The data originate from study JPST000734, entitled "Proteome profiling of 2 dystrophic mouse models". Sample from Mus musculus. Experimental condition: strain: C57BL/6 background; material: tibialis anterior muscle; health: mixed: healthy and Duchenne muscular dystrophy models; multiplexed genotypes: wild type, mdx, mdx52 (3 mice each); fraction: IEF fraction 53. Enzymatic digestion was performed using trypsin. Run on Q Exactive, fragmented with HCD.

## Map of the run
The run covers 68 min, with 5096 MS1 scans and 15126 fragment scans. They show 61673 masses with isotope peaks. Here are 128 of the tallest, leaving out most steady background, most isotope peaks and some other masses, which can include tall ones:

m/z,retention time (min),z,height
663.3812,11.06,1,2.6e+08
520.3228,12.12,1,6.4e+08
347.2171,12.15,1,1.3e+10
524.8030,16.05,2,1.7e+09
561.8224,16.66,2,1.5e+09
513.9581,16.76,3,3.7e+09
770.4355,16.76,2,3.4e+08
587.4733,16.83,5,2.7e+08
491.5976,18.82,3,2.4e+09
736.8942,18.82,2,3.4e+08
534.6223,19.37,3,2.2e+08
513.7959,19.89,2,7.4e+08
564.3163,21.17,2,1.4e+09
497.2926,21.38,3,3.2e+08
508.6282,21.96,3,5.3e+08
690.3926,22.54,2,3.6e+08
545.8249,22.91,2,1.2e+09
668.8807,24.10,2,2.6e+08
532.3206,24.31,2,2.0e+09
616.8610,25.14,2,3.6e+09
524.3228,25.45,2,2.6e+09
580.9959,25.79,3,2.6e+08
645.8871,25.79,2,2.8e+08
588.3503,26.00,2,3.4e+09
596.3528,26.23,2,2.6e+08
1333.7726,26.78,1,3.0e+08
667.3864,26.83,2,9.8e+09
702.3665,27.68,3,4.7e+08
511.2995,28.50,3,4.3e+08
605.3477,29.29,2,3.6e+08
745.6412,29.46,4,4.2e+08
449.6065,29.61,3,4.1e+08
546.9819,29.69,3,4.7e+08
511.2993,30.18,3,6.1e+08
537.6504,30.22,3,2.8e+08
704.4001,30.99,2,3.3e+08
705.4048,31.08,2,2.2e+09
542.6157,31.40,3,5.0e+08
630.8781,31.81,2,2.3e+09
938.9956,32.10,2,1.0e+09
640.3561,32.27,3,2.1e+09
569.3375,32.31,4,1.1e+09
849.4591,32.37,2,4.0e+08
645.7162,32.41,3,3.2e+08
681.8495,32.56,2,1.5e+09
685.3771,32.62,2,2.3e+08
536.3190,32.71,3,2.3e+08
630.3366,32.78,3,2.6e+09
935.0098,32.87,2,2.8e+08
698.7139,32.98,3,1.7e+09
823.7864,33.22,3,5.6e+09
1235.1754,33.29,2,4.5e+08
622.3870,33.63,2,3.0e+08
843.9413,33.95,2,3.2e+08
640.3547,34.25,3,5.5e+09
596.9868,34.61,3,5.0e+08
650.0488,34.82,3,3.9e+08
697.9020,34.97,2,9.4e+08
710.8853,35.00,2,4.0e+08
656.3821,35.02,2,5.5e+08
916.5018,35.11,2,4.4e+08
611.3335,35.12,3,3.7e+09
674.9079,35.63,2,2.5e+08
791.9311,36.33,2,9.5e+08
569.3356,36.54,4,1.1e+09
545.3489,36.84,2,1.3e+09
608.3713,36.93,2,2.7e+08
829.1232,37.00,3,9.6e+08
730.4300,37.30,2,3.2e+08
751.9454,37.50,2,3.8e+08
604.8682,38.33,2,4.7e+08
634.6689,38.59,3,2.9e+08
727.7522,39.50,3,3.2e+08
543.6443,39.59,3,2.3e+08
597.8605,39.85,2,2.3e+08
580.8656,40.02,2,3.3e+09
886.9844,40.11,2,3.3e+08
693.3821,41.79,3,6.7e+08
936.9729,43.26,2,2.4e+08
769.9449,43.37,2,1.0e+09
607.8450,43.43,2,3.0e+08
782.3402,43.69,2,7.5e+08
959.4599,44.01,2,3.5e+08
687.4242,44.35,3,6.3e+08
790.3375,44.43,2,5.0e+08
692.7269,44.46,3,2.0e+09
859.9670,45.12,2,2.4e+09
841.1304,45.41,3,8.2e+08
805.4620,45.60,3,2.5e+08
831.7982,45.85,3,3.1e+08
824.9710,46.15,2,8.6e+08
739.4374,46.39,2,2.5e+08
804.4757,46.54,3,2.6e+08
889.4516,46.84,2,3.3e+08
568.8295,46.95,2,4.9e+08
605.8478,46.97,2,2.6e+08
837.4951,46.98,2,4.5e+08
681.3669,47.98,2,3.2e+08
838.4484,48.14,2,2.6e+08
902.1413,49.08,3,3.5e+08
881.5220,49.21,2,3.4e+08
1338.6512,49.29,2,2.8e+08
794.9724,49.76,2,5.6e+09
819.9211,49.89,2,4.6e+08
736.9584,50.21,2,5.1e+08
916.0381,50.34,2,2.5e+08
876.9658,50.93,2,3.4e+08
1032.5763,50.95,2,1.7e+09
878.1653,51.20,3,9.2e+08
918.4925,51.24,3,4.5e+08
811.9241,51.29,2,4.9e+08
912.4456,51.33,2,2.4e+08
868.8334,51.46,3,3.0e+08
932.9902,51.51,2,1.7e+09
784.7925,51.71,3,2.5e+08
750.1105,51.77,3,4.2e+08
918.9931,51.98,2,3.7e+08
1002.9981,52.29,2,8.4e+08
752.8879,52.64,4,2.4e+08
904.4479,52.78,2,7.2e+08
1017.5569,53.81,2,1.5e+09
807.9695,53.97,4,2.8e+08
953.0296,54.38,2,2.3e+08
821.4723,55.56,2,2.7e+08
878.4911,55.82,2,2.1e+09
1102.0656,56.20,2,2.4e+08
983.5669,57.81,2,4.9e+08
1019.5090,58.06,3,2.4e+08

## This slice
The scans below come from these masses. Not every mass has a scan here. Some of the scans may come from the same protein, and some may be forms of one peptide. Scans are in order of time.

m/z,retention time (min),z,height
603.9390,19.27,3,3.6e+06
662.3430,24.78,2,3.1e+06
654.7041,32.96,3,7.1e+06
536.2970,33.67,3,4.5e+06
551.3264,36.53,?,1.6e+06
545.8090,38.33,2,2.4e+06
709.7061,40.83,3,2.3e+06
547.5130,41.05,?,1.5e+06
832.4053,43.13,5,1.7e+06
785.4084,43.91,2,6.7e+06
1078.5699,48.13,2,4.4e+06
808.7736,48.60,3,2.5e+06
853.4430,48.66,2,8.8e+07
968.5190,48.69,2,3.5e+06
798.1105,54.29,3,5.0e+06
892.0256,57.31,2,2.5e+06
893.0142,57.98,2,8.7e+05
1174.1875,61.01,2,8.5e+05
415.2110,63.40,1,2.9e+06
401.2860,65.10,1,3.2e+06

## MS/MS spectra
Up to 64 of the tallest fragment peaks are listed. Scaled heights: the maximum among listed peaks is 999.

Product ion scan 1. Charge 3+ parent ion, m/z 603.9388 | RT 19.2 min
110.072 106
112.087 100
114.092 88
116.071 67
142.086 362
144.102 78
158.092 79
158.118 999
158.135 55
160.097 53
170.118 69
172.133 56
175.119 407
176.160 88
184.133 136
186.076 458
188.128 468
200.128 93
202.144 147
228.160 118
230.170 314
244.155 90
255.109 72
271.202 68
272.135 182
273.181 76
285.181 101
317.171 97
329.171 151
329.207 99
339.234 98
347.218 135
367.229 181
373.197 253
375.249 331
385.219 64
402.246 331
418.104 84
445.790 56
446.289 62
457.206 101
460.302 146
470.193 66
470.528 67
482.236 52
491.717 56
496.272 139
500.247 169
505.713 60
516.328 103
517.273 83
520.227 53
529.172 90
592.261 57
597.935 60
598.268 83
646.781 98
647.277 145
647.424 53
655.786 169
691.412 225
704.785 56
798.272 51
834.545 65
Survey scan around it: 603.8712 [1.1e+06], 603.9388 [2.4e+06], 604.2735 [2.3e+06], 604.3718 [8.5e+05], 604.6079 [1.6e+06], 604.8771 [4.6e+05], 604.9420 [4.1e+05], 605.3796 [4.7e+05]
Explained peaks: 175.12 y1 +R, 402.25 y3 +LN, 517.27 y4 +D, 367.23 b1 +(tmt)-H, 496.27 b2 +E, 647.28 b9 2+, 704.79 b10 2+ +D, 158.09 y1-NH3, 272.14 y2-NH3, 385.22 y3-NH3, 500.25 y4-NH3, 339.23 a1, 597.94 prec-H2O 3+, 598.27 prec-NH3 3+, 110.07 H immonium, 112.09 R-NH3 immonium, 230.17 intact tag
Leading candidate: (tmt)-HEYQANGPEDLNR with a calcium ion in place of two protons (+37.947 Da) (unlocalised) (confidence 40%)
Source protein: Destrin (Dstn, Q9R0P5), if the peptide is right

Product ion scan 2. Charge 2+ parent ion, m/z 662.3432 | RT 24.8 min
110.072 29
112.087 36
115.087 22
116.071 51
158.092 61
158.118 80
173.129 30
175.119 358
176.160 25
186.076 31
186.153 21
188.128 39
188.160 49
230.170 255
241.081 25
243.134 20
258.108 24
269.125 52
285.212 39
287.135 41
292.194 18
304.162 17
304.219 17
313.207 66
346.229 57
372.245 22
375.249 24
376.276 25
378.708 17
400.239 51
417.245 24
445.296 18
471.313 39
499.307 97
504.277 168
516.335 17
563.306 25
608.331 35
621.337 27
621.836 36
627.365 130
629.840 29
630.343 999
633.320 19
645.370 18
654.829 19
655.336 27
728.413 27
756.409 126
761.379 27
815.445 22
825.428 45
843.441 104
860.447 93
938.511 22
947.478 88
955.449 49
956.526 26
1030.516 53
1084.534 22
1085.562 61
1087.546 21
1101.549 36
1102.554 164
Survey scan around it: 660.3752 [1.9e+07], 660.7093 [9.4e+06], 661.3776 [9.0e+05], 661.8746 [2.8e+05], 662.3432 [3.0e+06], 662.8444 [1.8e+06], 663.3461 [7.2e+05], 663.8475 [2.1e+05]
Explained peaks: 175.12 y1 +R, 304.16 y2 +E, 417.25 y3 +L, 504.28 y4 +S, 633.32 y5 +E, 761.38 y6 +Q, 860.45 y7 +V, 947.48 y8 +S, 563.31 b3 +(tmt)-M(ox)SV, 158.09 y1-NH3, 287.14 y2-NH3, 400.24 b2-CH4SO, 499.31 b3-CH4SO, 627.37 b4-CH4SO, 756.41 b5-CH4SO, 843.44 b6-CH4SO, 956.53 b7-CH4SO, 1085.56 b8-CH4SO, 630.34 prec-CH4SO 2+, 112.09 R-NH3 immonium, 230.17 intact tag
Leading candidate: (tmt)-M(ox)SVQESLER (confidence 99%)
Source protein: Glutamate dehydrogenase 1, mitochondrial (Glud1, P26443)

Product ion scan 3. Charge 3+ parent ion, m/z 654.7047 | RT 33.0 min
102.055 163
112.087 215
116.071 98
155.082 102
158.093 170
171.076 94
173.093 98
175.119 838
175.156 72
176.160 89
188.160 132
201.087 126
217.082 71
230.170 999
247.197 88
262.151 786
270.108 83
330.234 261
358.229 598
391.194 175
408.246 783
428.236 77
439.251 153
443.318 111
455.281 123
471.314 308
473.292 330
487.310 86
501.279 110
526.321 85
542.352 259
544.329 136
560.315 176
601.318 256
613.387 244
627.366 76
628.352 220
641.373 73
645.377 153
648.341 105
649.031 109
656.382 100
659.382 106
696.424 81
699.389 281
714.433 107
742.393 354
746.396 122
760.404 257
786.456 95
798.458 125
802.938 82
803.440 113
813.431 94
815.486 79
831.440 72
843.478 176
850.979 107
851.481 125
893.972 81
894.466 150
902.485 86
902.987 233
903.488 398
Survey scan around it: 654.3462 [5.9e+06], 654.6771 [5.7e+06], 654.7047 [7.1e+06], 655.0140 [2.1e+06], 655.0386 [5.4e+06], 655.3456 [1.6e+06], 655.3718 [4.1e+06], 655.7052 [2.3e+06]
Explained peaks: 175.12 y1 +R, 262.15 y2 +S, 391.19 y3 +E, 439.25 y5 2+ +K(tmt)E, 560.32 y7 2+ +LE, 746.40 y11 2+, 802.94 y12 2+ +I, 358.23 b1 +(tmt)-Q, 471.31 b2 +I, 542.35 b3 +A, 613.39 b4 +A, 714.43 b5 +T, 843.48 b6 +E, 786.46 b10 2+, 850.98 b11 2+ +E, 158.09 y1-NH3, 696.42 b5-H2O, 330.23 a1, 443.32 a2, 815.49 a6, 649.03 prec-NH3 3+, 102.06 E immonium, 112.09 R-NH3 immonium, 230.17 intact tag, 803.44 y12 2+ 13C, 851.48 b11 2+ 13C
Leading candidate: (tmt)-QIAATELEK(tmt)EESR (confidence 99%)
Source protein: Troponin I, fast skeletal muscle (Tnni2, P13412)

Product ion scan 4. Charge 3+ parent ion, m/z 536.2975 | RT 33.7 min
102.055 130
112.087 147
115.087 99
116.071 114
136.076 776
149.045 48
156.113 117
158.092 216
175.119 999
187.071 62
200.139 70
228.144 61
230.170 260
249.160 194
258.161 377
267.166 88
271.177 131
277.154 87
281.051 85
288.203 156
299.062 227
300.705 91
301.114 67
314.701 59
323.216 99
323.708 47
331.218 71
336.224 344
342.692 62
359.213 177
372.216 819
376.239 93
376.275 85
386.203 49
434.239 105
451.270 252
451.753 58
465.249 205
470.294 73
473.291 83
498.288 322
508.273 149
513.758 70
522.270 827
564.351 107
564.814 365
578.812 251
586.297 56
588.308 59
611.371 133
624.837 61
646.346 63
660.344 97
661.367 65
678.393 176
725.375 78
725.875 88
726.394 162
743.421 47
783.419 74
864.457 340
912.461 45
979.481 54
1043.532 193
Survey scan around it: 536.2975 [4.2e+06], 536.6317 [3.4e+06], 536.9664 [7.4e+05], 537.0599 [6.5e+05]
Explained peaks: 175.12 y1 +R, 288.20 y2 +I, 451.27 y3 +Y, 564.35 y4 +I, 678.39 y5 +N, 864.46 y7 +GE, 979.48 y8 +D, 624.84 y10 2+ +RL, 359.21 b1 +(tmt)-E, 258.16 b2 2+ +R, 314.70 b3 2+ +L, 743.42 b4 +D, 372.22 b4 2+, 465.25 b6 2+ +GE, 1043.53 b7 +N, 522.27 b7 2+, 578.81 b8 2+ +I, 660.34 b9 2+ +Y, 158.09 y1-NH3, 271.18 y2-NH3, 434.24 y3-NH3, 661.37 y5-NH3, 498.29 b2-NH3, 611.37 b3-NH3, 726.39 b4-NH3, 783.42 b5-NH3, 912.46 b6-NH3, 513.76 b7-NH3 2+, 331.22 a1, 187.07 internal-GE, 249.16 internal-IY-CO, 277.15 internal-IY, 301.11 internal-GEN, 102.06 E immonium, 112.09 R-NH3 immonium, 136.08 Y immonium, 230.17 intact tag
Leading candidate: (tmt)-ERLDGENIYIR (confidence 99%)
Source protein: Protein 4.1 (Epb41, P48193)

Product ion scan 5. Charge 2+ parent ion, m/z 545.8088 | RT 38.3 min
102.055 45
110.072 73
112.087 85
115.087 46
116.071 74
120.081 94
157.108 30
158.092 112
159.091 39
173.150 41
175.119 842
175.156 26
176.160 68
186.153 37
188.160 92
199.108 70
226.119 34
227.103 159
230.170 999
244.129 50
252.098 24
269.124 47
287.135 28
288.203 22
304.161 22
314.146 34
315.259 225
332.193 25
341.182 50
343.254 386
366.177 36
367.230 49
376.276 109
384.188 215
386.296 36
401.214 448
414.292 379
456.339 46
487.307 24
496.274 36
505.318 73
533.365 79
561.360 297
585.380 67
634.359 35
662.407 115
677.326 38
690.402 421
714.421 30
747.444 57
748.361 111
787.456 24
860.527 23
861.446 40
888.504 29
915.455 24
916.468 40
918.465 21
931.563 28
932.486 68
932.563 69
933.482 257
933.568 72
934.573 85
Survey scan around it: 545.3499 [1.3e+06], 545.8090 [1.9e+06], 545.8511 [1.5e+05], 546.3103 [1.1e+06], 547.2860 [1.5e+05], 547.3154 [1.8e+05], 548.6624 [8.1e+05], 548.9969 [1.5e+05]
Explained peaks: 175.12 y1 +R, 304.16 y2 +E, 401.21 y3 +P, 677.33 y5 +FE, 748.36 y6 +A, 343.25 b1 +(tmt)-L, 414.29 b2 +A, 561.36 b3 +F, 690.40 b4 +E, 787.46 b5 +P, 157.11 y1-H2O, 158.09 y1-NH3, 287.14 y2-NH3, 384.19 y3-NH3, 315.26 a1, 386.30 a2, 533.37 a3, 662.41 a4, 199.11 internal-EP-CO, 227.10 internal-EP, 102.06 E immonium, 112.09 R-NH3 immonium, 120.08 F immonium, 230.17 intact tag
Leading candidate: (tmt)-LAFEPER (confidence 99%)
Source protein: Zinc-alpha-2-glycoprotein (Azgp1, Q64726)

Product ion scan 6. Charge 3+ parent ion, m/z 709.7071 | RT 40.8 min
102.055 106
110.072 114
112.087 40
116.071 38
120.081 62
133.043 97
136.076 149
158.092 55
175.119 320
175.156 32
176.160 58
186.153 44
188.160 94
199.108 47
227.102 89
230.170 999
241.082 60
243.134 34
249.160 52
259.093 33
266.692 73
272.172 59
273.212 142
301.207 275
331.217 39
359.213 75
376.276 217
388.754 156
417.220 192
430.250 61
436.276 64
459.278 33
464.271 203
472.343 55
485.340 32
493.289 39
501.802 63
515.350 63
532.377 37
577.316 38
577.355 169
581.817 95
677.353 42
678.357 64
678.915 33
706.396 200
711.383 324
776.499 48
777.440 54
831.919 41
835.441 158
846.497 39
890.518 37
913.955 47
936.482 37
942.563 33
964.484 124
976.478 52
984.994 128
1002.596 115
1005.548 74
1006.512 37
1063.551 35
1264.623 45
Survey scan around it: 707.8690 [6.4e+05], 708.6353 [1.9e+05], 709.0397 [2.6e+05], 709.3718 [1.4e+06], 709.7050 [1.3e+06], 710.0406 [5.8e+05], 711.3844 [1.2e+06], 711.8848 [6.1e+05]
Explained peaks: 175.12 y1 +R, 532.38 y2 +K(tmt), 266.69 y2 2+, 776.50 y4 +ML, 388.75 y4 2+, 1002.60 y6 +PE, 501.80 y6 2+, 581.82 y7 2+ +C(cam), 831.92 y11 2+, 301.21 b1 +(tmt)-A, 464.27 b2 +Y, 577.36 b3 +L, 706.40 b4 +E, 835.44 b5 +E, 964.48 b6 +E, 158.09 y1-NH3, 515.35 y2-NH3, 493.29 y6-NH3 2+, 273.21 a1, 436.28 a2, 936.48 a6, 1063.55 prec 2+, 199.11 internal-PE-CO, 227.10 internal-PE, 241.08 internal-EE-H2O, 243.13 internal-LE, 259.09 internal-EE, 102.06 E immonium, 112.09 R-NH3 immonium, 133.04 C(cam) immonium, 136.08 Y immonium, 230.17 intact tag
Leading candidate: (tmt)-AYLEEEC(cam)PEMLK(tmt)R selected as M+1 (confidence 99%)
Source protein: Zinc-alpha-2-glycoprotein (Azgp1, Q64726)

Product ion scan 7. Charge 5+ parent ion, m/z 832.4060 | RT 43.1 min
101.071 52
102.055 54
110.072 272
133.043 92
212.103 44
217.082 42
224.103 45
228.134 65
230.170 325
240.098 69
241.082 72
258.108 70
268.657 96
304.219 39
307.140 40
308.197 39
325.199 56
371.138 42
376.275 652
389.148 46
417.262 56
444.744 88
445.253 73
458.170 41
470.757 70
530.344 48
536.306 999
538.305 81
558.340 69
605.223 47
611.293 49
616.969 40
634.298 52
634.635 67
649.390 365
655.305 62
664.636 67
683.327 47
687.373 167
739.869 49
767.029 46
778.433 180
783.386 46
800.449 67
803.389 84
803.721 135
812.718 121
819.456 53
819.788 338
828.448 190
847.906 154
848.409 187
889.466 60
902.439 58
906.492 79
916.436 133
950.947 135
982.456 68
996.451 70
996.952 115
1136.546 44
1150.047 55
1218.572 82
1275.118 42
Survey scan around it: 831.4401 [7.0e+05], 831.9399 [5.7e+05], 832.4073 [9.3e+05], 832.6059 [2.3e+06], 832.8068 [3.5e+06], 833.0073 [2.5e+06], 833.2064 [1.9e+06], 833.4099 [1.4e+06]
Explained peaks: 376.28 y1 +K(tmt), 536.31 y2 +C(cam), 268.66 y2 2+, 649.39 y3 +L, 325.20 y3 2+, 778.43 y4 +E, 906.49 y5 +Q, 683.33 b8 2+, 739.87 b9 2+ +L, 783.39 b10 2+ +S, 847.91 b11 2+ +E, 916.44 b12 2+ +H, 611.29 b12 3+, 996.45 b13 2+ +C(cam), 664.64 b13 3+, 1150.05 b16 2+ +PPL, 767.03 b16 3+, 1218.57 b17 2+ +H, 812.72 b17 3+, 1275.12 b18 2+ +I, 889.47 y5-NH3, 444.74 y5-H2O 2+, 217.08 internal-ES, 228.13 internal-VQ, 240.10 internal-QE-H2O, 258.11 internal-QE, 308.20 internal-PPL, 389.15 internal-P(ox)GSM, 445.25 internal-PPLH, 558.34 internal-PPLHI, 605.22 internal-P(ox)GSMSE, 101.07 Q immonium, 102.06 E immonium, 110.07 H immonium, 133.04 C(cam) immonium, 230.17 intact tag, 848.41 b11 2+ 13C, 996.95 b13 2+ 13C
Leading candidate: (tmt)-RESEK(succ)ENYLSEHC(cam)PPLHIP(ox)GSMSEVQELC(cam)K(tmt) (confidence 25%) / (tmt)-RESEK(succ)ENYLSEHC(cam)PPLHIPGSM(ox)SEVQELC(cam)K(tmt) (confidence 10%)
The peaks do not settle the modification site.
Source protein: Troponin I, fast skeletal muscle (Tnni2, P13412), if the peptide is right

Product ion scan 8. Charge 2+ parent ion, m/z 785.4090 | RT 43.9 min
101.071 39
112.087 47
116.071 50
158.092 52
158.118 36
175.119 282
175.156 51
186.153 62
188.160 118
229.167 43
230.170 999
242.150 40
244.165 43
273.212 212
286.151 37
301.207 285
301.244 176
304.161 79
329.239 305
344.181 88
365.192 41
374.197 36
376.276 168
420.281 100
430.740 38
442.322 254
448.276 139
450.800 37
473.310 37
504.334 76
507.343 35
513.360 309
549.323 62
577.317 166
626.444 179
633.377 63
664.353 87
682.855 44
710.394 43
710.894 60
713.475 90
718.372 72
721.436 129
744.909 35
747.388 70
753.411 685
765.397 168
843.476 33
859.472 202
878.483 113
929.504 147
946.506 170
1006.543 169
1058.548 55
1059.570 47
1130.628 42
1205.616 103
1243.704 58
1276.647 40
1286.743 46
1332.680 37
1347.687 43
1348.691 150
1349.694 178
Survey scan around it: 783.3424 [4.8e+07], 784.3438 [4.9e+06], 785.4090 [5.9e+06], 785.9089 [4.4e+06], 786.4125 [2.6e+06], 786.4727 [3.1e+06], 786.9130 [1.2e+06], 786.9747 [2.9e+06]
Explained peaks: 175.12 y1 +R, 304.16 y2 +E, 301.21 b1 +(tmt)-A, 448.28 b2 +F, 577.32 b3 +E, 664.35 b4 +S, 765.40 b5 +T, 878.48 b6 +L, 1006.54 b7 +Q, 158.09 y1-NH3, 286.15 y2-H2O, 929.50 y8-CH4SO, 1058.55 y9-CH4SO, 1205.62 y10-CH4SO, 747.39 b5-H2O, 273.21 a1, 420.28 a2, 549.32 a3, 753.41 prec-CH4SO 2+, 101.07 Q immonium, 112.09 R-NH3 immonium, 230.17 intact tag
Leading candidate: (tmt)-AFESTLQLM(ox)ER (confidence 99%)
Source protein: Elongator complex protein 1 (Elp1, Q7TT37)

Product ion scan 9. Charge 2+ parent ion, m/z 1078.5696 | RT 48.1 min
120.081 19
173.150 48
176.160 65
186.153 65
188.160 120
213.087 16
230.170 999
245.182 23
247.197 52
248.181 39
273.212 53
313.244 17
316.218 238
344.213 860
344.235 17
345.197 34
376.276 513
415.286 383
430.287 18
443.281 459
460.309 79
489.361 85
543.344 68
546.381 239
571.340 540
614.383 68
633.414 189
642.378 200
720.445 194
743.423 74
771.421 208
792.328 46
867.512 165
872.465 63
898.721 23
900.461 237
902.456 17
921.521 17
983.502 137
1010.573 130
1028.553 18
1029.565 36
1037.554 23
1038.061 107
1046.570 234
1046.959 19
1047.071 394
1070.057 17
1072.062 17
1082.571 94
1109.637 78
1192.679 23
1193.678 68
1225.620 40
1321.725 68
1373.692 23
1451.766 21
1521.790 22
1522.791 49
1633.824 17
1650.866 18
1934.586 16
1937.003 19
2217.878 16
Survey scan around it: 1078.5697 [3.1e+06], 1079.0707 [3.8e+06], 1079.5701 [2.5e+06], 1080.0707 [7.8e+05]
Explained peaks: 376.28 y1 +K(tmt), 489.36 y2 +L, 546.38 y3 +G, 633.41 y4 +S, 720.45 y5 +S, 867.51 y6 +F, 1010.57 y7 +E(me), 1109.64 y8 +V, 344.21 b1 +(tmt)-N, 443.28 b2 +V, 571.34 b3 +Q, 642.38 b4 +A, 771.42 b5 +E, 900.46 b6 +E, 1192.68 y9-CH4SO, 1321.73 y10-CH4SO, 1521.79 y12-CH4SO, 983.50 b7-CH4SO, 1082.57 b8-CH4SO, 1225.62 b9-CH4SO, 316.22 a1, 415.29 a2, 543.34 a3, 614.38 a4, 743.42 a5, 872.47 a6, 1046.57 prec-CH4SO 2+, 1070.06 prec-NH3 2+, 120.08 F immonium, 230.17 intact tag, 1047.07 prec-CH4SO 2+ 13C
Leading candidate: (tmt)-NVQAEEM(ox)VE(me)FSSGLK(tmt) (confidence 90%)
Source protein: ATP synthase F(1) complex subunit alpha, mitochondrial (Atp5f1a, Q03265)

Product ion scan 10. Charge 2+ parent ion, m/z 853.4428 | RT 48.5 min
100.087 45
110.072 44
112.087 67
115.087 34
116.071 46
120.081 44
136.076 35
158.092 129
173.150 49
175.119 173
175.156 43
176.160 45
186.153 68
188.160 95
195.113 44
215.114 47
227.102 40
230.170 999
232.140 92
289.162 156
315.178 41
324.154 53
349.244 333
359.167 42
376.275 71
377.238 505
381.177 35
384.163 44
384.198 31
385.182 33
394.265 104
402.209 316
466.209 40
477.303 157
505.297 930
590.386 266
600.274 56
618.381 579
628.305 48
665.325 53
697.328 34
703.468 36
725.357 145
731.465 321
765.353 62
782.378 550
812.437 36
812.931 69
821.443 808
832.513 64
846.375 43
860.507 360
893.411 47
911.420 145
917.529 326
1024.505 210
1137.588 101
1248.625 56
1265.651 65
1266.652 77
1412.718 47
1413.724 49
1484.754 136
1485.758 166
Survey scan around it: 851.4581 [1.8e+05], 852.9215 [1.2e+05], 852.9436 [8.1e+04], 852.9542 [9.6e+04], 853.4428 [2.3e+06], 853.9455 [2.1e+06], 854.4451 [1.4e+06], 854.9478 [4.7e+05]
Explained peaks: 175.12 y1 +R, 232.14 y2 +G, 466.21 y4 +SM(ox), 846.38 y8, 665.33 y12 2+, 377.24 b1 +(tmt)-F, 505.30 b2 +Q, 618.38 b3 +I, 731.47 b4 +L, 860.51 b5 +E, 917.53 b6 +G, 158.09 y1-NH3, 215.11 y2-NH3, 315.18 y3-CH4SO, 402.21 y4-CH4SO, 628.31 y6-CH4SO, 725.36 y7-CH4SO, 782.38 y8-CH4SO, 911.42 y9-CH4SO, 1024.51 y10-CH4SO, 1137.59 y11-CH4SO, 1265.65 y12-CH4SO, 349.24 a1, 477.30 a2, 590.39 a3, 703.47 a4, 832.51 a5, 821.44 prec-CH4SO 2+, 195.11 internal-PP, 227.10 internal-PE, 324.15 internal-PPE, 381.18 internal-EGPP, 112.09 R-NH3 immonium, 120.08 F immonium, 230.17 intact tag, 1266.65 y12-CH4SO 13C
Leading candidate: (tmt)-FQILEGPPESM(ox)GR (confidence 99%)
Source protein: Rab GDP dissociation inhibitor alpha (Gdi1, P50396)

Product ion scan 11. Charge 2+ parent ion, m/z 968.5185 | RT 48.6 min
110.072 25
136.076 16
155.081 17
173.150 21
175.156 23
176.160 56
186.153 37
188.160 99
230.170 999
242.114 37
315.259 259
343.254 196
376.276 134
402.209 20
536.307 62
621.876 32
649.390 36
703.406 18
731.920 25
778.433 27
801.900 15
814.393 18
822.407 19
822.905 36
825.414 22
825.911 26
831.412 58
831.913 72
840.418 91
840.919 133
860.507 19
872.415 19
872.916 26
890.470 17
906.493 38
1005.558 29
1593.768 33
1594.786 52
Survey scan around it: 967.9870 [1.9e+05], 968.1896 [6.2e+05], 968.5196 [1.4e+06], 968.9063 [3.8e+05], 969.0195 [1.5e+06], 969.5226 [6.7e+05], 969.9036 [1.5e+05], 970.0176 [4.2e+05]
Explained peaks: 376.28 y1 +K(tmt), 536.31 y2 +C(cam), 649.39 y3 +L, 778.43 y4 +E, 906.49 y5 +Q, 1005.56 y6 +V, 1593.77 y12, 343.25 b1 +(tmt)-I, 315.26 a1, 242.11 internal-PGS, 230.17 intact tag
Leading candidate: (tmt)-IPGSMSEVQELC(cam)K(tmt) (confidence 99%)
Source protein: Troponin I, fast skeletal muscle (Tnni2, P13412)

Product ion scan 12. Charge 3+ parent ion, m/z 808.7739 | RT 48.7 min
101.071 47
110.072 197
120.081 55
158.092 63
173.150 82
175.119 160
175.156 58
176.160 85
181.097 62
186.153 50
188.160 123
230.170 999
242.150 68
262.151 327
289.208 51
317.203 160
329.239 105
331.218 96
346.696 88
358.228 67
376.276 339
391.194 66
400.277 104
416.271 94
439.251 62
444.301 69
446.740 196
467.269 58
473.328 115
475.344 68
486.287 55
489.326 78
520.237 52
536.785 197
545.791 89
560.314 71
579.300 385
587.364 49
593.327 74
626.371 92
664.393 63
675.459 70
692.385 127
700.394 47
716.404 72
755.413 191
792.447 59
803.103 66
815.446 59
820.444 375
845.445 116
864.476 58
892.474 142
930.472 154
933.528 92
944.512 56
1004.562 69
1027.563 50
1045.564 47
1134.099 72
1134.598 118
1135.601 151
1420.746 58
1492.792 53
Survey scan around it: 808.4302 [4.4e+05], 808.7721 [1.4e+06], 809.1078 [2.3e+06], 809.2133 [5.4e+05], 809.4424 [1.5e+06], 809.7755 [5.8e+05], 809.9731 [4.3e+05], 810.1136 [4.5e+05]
Compared with scan 3, the neutral mass is about 462.21 Da heavier. Recurring here: that scan's y1, y2, y3, y5 2+ and y7 2+. Shifted by that mass: that scan's b1 to 820.44 (b5 here), b2 to 933.53 (b6 here), b3 to 1004.56 (b7 here).
Explained peaks: 175.12 y1 +R, 262.15 y2 +S, 391.19 y3 +E, 520.24 y4 +E, 439.25 y5 2+ +K(tmt), 560.31 y7 2+ +LE, 1420.75 y10 +ATE, 317.20 b1 +(tmt)-S, 416.27 b2 +V, 579.30 b3 +M(diox), 692.39 b4 +L, 820.44 b5 +Q, 933.53 b6 +I, 1004.56 b7 +A, 158.09 y1-NH3, 1045.56 y16-H2O 2+, 289.21 a1, 664.39 a4, 792.45 a5, 803.10 prec-NH3 3+, 101.07 Q immonium, 230.17 intact tag
Leading candidate: (tmt)-SVM(diox)LQIAATELEK(tmt)EESR (confidence 90%)
Source protein: Troponin I, fast skeletal muscle (Tnni2, P13412)

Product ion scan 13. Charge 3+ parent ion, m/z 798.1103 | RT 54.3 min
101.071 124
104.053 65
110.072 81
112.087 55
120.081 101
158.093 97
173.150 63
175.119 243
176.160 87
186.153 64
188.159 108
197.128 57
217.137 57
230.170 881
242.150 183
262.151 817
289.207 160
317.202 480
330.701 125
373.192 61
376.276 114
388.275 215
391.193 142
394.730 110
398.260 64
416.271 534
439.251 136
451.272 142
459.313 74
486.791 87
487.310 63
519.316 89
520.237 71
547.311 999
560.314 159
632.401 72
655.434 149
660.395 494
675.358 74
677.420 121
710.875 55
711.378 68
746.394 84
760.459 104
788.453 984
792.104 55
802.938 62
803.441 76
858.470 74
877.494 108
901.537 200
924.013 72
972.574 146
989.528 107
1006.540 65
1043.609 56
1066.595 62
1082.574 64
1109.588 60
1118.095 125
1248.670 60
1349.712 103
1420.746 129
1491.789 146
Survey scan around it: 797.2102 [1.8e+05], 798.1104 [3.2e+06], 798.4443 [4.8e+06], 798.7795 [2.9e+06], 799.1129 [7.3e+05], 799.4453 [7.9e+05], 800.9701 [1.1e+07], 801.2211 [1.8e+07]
Relative to scan 12, the neutral mass is about 31.99 Da lighter. Recurring here: that scan's b2, y1, y2, y3, y4, y5 2+, y7 2+ and y10. Shifted by that mass: that scan's b3 to 547.31, b4 to 660.40, b5 to 788.45, b6 to 901.54, b7 to 972.57.
Explained peaks: 175.12 y1 +R, 262.15 y2 +S, 391.19 y3 +E, 520.24 y4 +E, 877.49 y5 +K(tmt), 439.25 y5 2+, 1006.54 y6 +E, 560.31 y7 2+ +L, 1248.67 y8 +E, 1349.71 y9 +T, 675.36 y9 2+, 1420.75 y10 +A, 710.88 y10 2+, 1491.79 y11 +A, 746.39 y11 2+, 802.94 y12 2+ +I, 317.20 b1 +(tmt)-S, 416.27 b2 +V, 547.31 b3 +M, 660.40 b4 +L, 788.45 b5 +Q, 901.54 b6 +I, 972.57 b7 +A, 1043.61 b8 +A, 158.09 y1-NH3, 398.26 b2-H2O, 289.21 a1, 388.28 a2, 519.32 a3, 632.40 a4, 760.46 a5, 792.10 prec-H2O 3+, 242.15 internal-LQ, 373.19 internal-MLQ, 459.31 internal-EK(tmt)-CO, 487.31 internal-EK(tmt), 101.07 Q immonium, 104.05 M immonium, 112.09 R-NH3 immonium, 230.17 intact tag, 711.38 y10 2+ 13C, 803.44 y12 2+ 13C
Leading candidate: (tmt)-SVMLQIAATELEK(tmt)EESR (confidence 99%)
Source protein: Troponin I, fast skeletal muscle (Tnni2, P13412)

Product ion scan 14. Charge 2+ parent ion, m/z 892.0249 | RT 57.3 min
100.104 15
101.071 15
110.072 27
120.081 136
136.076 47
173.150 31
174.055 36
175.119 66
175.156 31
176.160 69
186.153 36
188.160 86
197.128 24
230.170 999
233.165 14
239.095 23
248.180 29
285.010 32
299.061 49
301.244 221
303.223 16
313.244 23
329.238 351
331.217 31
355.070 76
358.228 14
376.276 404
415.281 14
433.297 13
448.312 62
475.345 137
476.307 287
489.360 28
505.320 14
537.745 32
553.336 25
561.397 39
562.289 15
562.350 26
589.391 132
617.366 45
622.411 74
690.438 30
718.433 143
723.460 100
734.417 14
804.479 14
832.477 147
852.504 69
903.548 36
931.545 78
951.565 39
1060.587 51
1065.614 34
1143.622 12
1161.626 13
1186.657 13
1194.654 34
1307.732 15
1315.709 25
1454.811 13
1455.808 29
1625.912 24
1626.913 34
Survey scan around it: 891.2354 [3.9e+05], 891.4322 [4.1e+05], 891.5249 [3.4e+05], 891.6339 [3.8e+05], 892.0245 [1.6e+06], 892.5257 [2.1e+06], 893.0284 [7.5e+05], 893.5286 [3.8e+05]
Explained peaks: 376.28 y1 +K(tmt), 475.35 y2 +V, 622.41 y3 +F, 723.46 y4 +T, 852.50 y5 +E, 951.57 y6 +V, 1065.61 y7 +N, 1194.65 y8 +E, 1307.73 y9 +L, 1454.81 y10 +F, 329.24 b1 +(tmt)-V, 476.31 b2 +F, 589.39 b3 +L, 718.43 b4 +E, 832.48 b5 +N, 931.55 b6 +V, 1060.59 b7 +E, 1161.63 b8 +T, 1143.62 b8-H2O, 301.24 a1, 448.31 a2, 561.40 a3, 690.44 a4, 804.48 a5, 903.55 a6, 120.08 F immonium, 230.17 intact tag
Leading candidate: (tmt)-VFLENVETFVK(tmt) (confidence 99%)
Source protein: Elongator complex protein 1 (Elp1, Q7TT37)

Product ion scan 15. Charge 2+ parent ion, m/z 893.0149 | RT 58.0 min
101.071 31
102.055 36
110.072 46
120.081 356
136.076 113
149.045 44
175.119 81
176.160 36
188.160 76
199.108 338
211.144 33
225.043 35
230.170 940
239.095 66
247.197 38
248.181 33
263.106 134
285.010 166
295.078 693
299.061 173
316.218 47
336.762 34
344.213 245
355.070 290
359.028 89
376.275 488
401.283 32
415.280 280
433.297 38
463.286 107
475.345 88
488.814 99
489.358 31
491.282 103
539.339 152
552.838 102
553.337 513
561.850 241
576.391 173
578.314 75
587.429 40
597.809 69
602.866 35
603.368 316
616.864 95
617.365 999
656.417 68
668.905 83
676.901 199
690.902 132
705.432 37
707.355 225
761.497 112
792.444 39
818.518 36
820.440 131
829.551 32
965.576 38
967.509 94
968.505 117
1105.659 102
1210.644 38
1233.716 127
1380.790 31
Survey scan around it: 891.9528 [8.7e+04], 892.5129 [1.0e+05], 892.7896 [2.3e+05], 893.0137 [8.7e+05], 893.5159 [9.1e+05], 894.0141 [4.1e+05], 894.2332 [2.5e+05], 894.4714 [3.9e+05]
Explained peaks: 376.28 y1 +K(tmt), 475.35 y2 +V, 576.39 y3 +T, 705.43 y4 +E, 818.52 y5 +L, 344.21 b1 +(tmt)-N, 491.28 b2 +F, 578.31 b3 +S, 707.36 b4 +E, 820.44 b5 +L, 967.51 b6 +F, 316.22 a1, 463.29 a2, 792.44 a5, 102.06 E immonium, 120.08 F immonium, 230.17 intact tag
Leading candidate: (tmt)-NFSELFLETVK(tmt) (confidence 99%)
Source protein: Centromere protein C (Cenpc, P49452)

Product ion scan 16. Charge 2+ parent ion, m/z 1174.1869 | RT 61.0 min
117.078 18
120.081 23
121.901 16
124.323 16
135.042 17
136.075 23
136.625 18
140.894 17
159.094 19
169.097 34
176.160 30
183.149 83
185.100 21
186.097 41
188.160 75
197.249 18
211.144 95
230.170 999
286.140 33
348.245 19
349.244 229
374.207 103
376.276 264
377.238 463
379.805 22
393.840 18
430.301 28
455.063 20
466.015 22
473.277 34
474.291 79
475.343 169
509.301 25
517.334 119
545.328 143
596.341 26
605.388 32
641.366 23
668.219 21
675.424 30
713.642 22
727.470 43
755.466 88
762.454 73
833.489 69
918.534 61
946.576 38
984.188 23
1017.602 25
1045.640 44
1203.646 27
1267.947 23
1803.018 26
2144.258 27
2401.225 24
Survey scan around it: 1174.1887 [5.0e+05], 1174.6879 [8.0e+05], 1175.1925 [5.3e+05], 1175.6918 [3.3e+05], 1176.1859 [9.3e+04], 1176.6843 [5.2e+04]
Explained peaks: 376.28 y1 +K(tmt), 475.34 y2 +V, 675.42 y4 +AE, 762.45 y5 +S, 833.49 y6 +A, 946.58 y7 +L, 1045.64 y8 +V, 377.24 b1 +(tmt)-F, 474.29 b2 +P, 545.33 b3 +A, 755.47 b5 +PL, 918.53 b6 +Y, 1017.60 b7 +V, 349.24 a1, 517.33 a3, 727.47 a5, 169.10 internal-PA, 183.15 internal-PL-CO, 211.14 internal-PL, 286.14 internal-VGE, 374.21 internal-PLY, 473.28 internal-PLYV, 641.37 internal-PAPLYV, 120.08 F immonium, 136.08 Y immonium, 230.17 intact tag
Leading candidate: (tmt)-FPAPLYVGEVVLASAEVK(tmt) (confidence 99%)
Source protein: Hydroxyacyl-thioester dehydratase type 2 (Rpp14, J3QMX0)

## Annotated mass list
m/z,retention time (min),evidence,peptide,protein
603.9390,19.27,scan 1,"(tmt)-HEYQANGPEDLNR and a calcium ion in place of two protons (+37.947 Da), position not fixed by the fragments (only a guess)","Dstn, if the peptide is right"
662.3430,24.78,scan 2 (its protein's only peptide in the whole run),(tmt)-M(ox)SVQESLER,Glud1 (rests on one peptide)
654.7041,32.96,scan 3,(tmt)-QIAATELEK(tmt)EESR,Tnni2
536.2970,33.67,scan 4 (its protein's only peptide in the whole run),(tmt)-ERLDGENIYIR,Epb41 (rests on one peptide)
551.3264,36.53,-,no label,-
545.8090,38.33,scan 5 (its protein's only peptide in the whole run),(tmt)-LAFEPER,Azgp1 (rests on one peptide)
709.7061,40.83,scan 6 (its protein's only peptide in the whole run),(tmt)-AYLEEEC(cam)PEMLK(tmt)R selected as M+1,Azgp1 (rests on one peptide)
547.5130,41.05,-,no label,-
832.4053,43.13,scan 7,(tmt)-RESEK(succ)ENYLSEHC(cam)PPLHIP(ox)GSMSEVQELC(cam)K(tmt) (only a guess),"Tnni2, if the peptide is right"
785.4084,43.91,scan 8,(tmt)-AFESTLQLM(ox)ER,Elp1
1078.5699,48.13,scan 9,(tmt)-NVQAEEM(ox)VE(me)FSSGLK(tmt),Atp5f1a
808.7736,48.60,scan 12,(tmt)-SVM(diox)LQIAATELEK(tmt)EESR,Tnni2
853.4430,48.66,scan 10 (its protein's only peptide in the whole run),(tmt)-FQILEGPPESM(ox)GR,Gdi1 (rests on one peptide)
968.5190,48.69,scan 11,(tmt)-IPGSMSEVQELC(cam)K(tmt),Tnni2
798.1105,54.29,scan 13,(tmt)-SVMLQIAATELEK(tmt)EESR,Tnni2
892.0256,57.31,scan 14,(tmt)-VFLENVETFVK(tmt),Elp1
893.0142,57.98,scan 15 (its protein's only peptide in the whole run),(tmt)-NFSELFLETVK(tmt),Cenpc (rests on one peptide)
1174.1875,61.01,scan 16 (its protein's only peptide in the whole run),(tmt)-FPAPLYVGEVVLASAEVK(tmt),Rpp14 (rests on one peptide)
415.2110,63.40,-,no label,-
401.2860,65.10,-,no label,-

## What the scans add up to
- Scans 3, 11, 12 and 13: 3 peptides of Troponin I, fast skeletal muscle (Tnni2, P13412). These scans cover residues 20-36 and 54-66 of its 182 residues. Scan 7 may belong here too.
- Scans 5 and 6: 2 peptides of Zinc-alpha-2-glycoprotein (Azgp1, Q64726). These scans cover residues 175-187 and 241-247 of its 307 residues.
- Scans 8 and 14: 2 peptides of Elongator complex protein 1 (Elp1, Q7TT37). These scans cover residues 763-773 and 1259-1269 of its 1333 residues.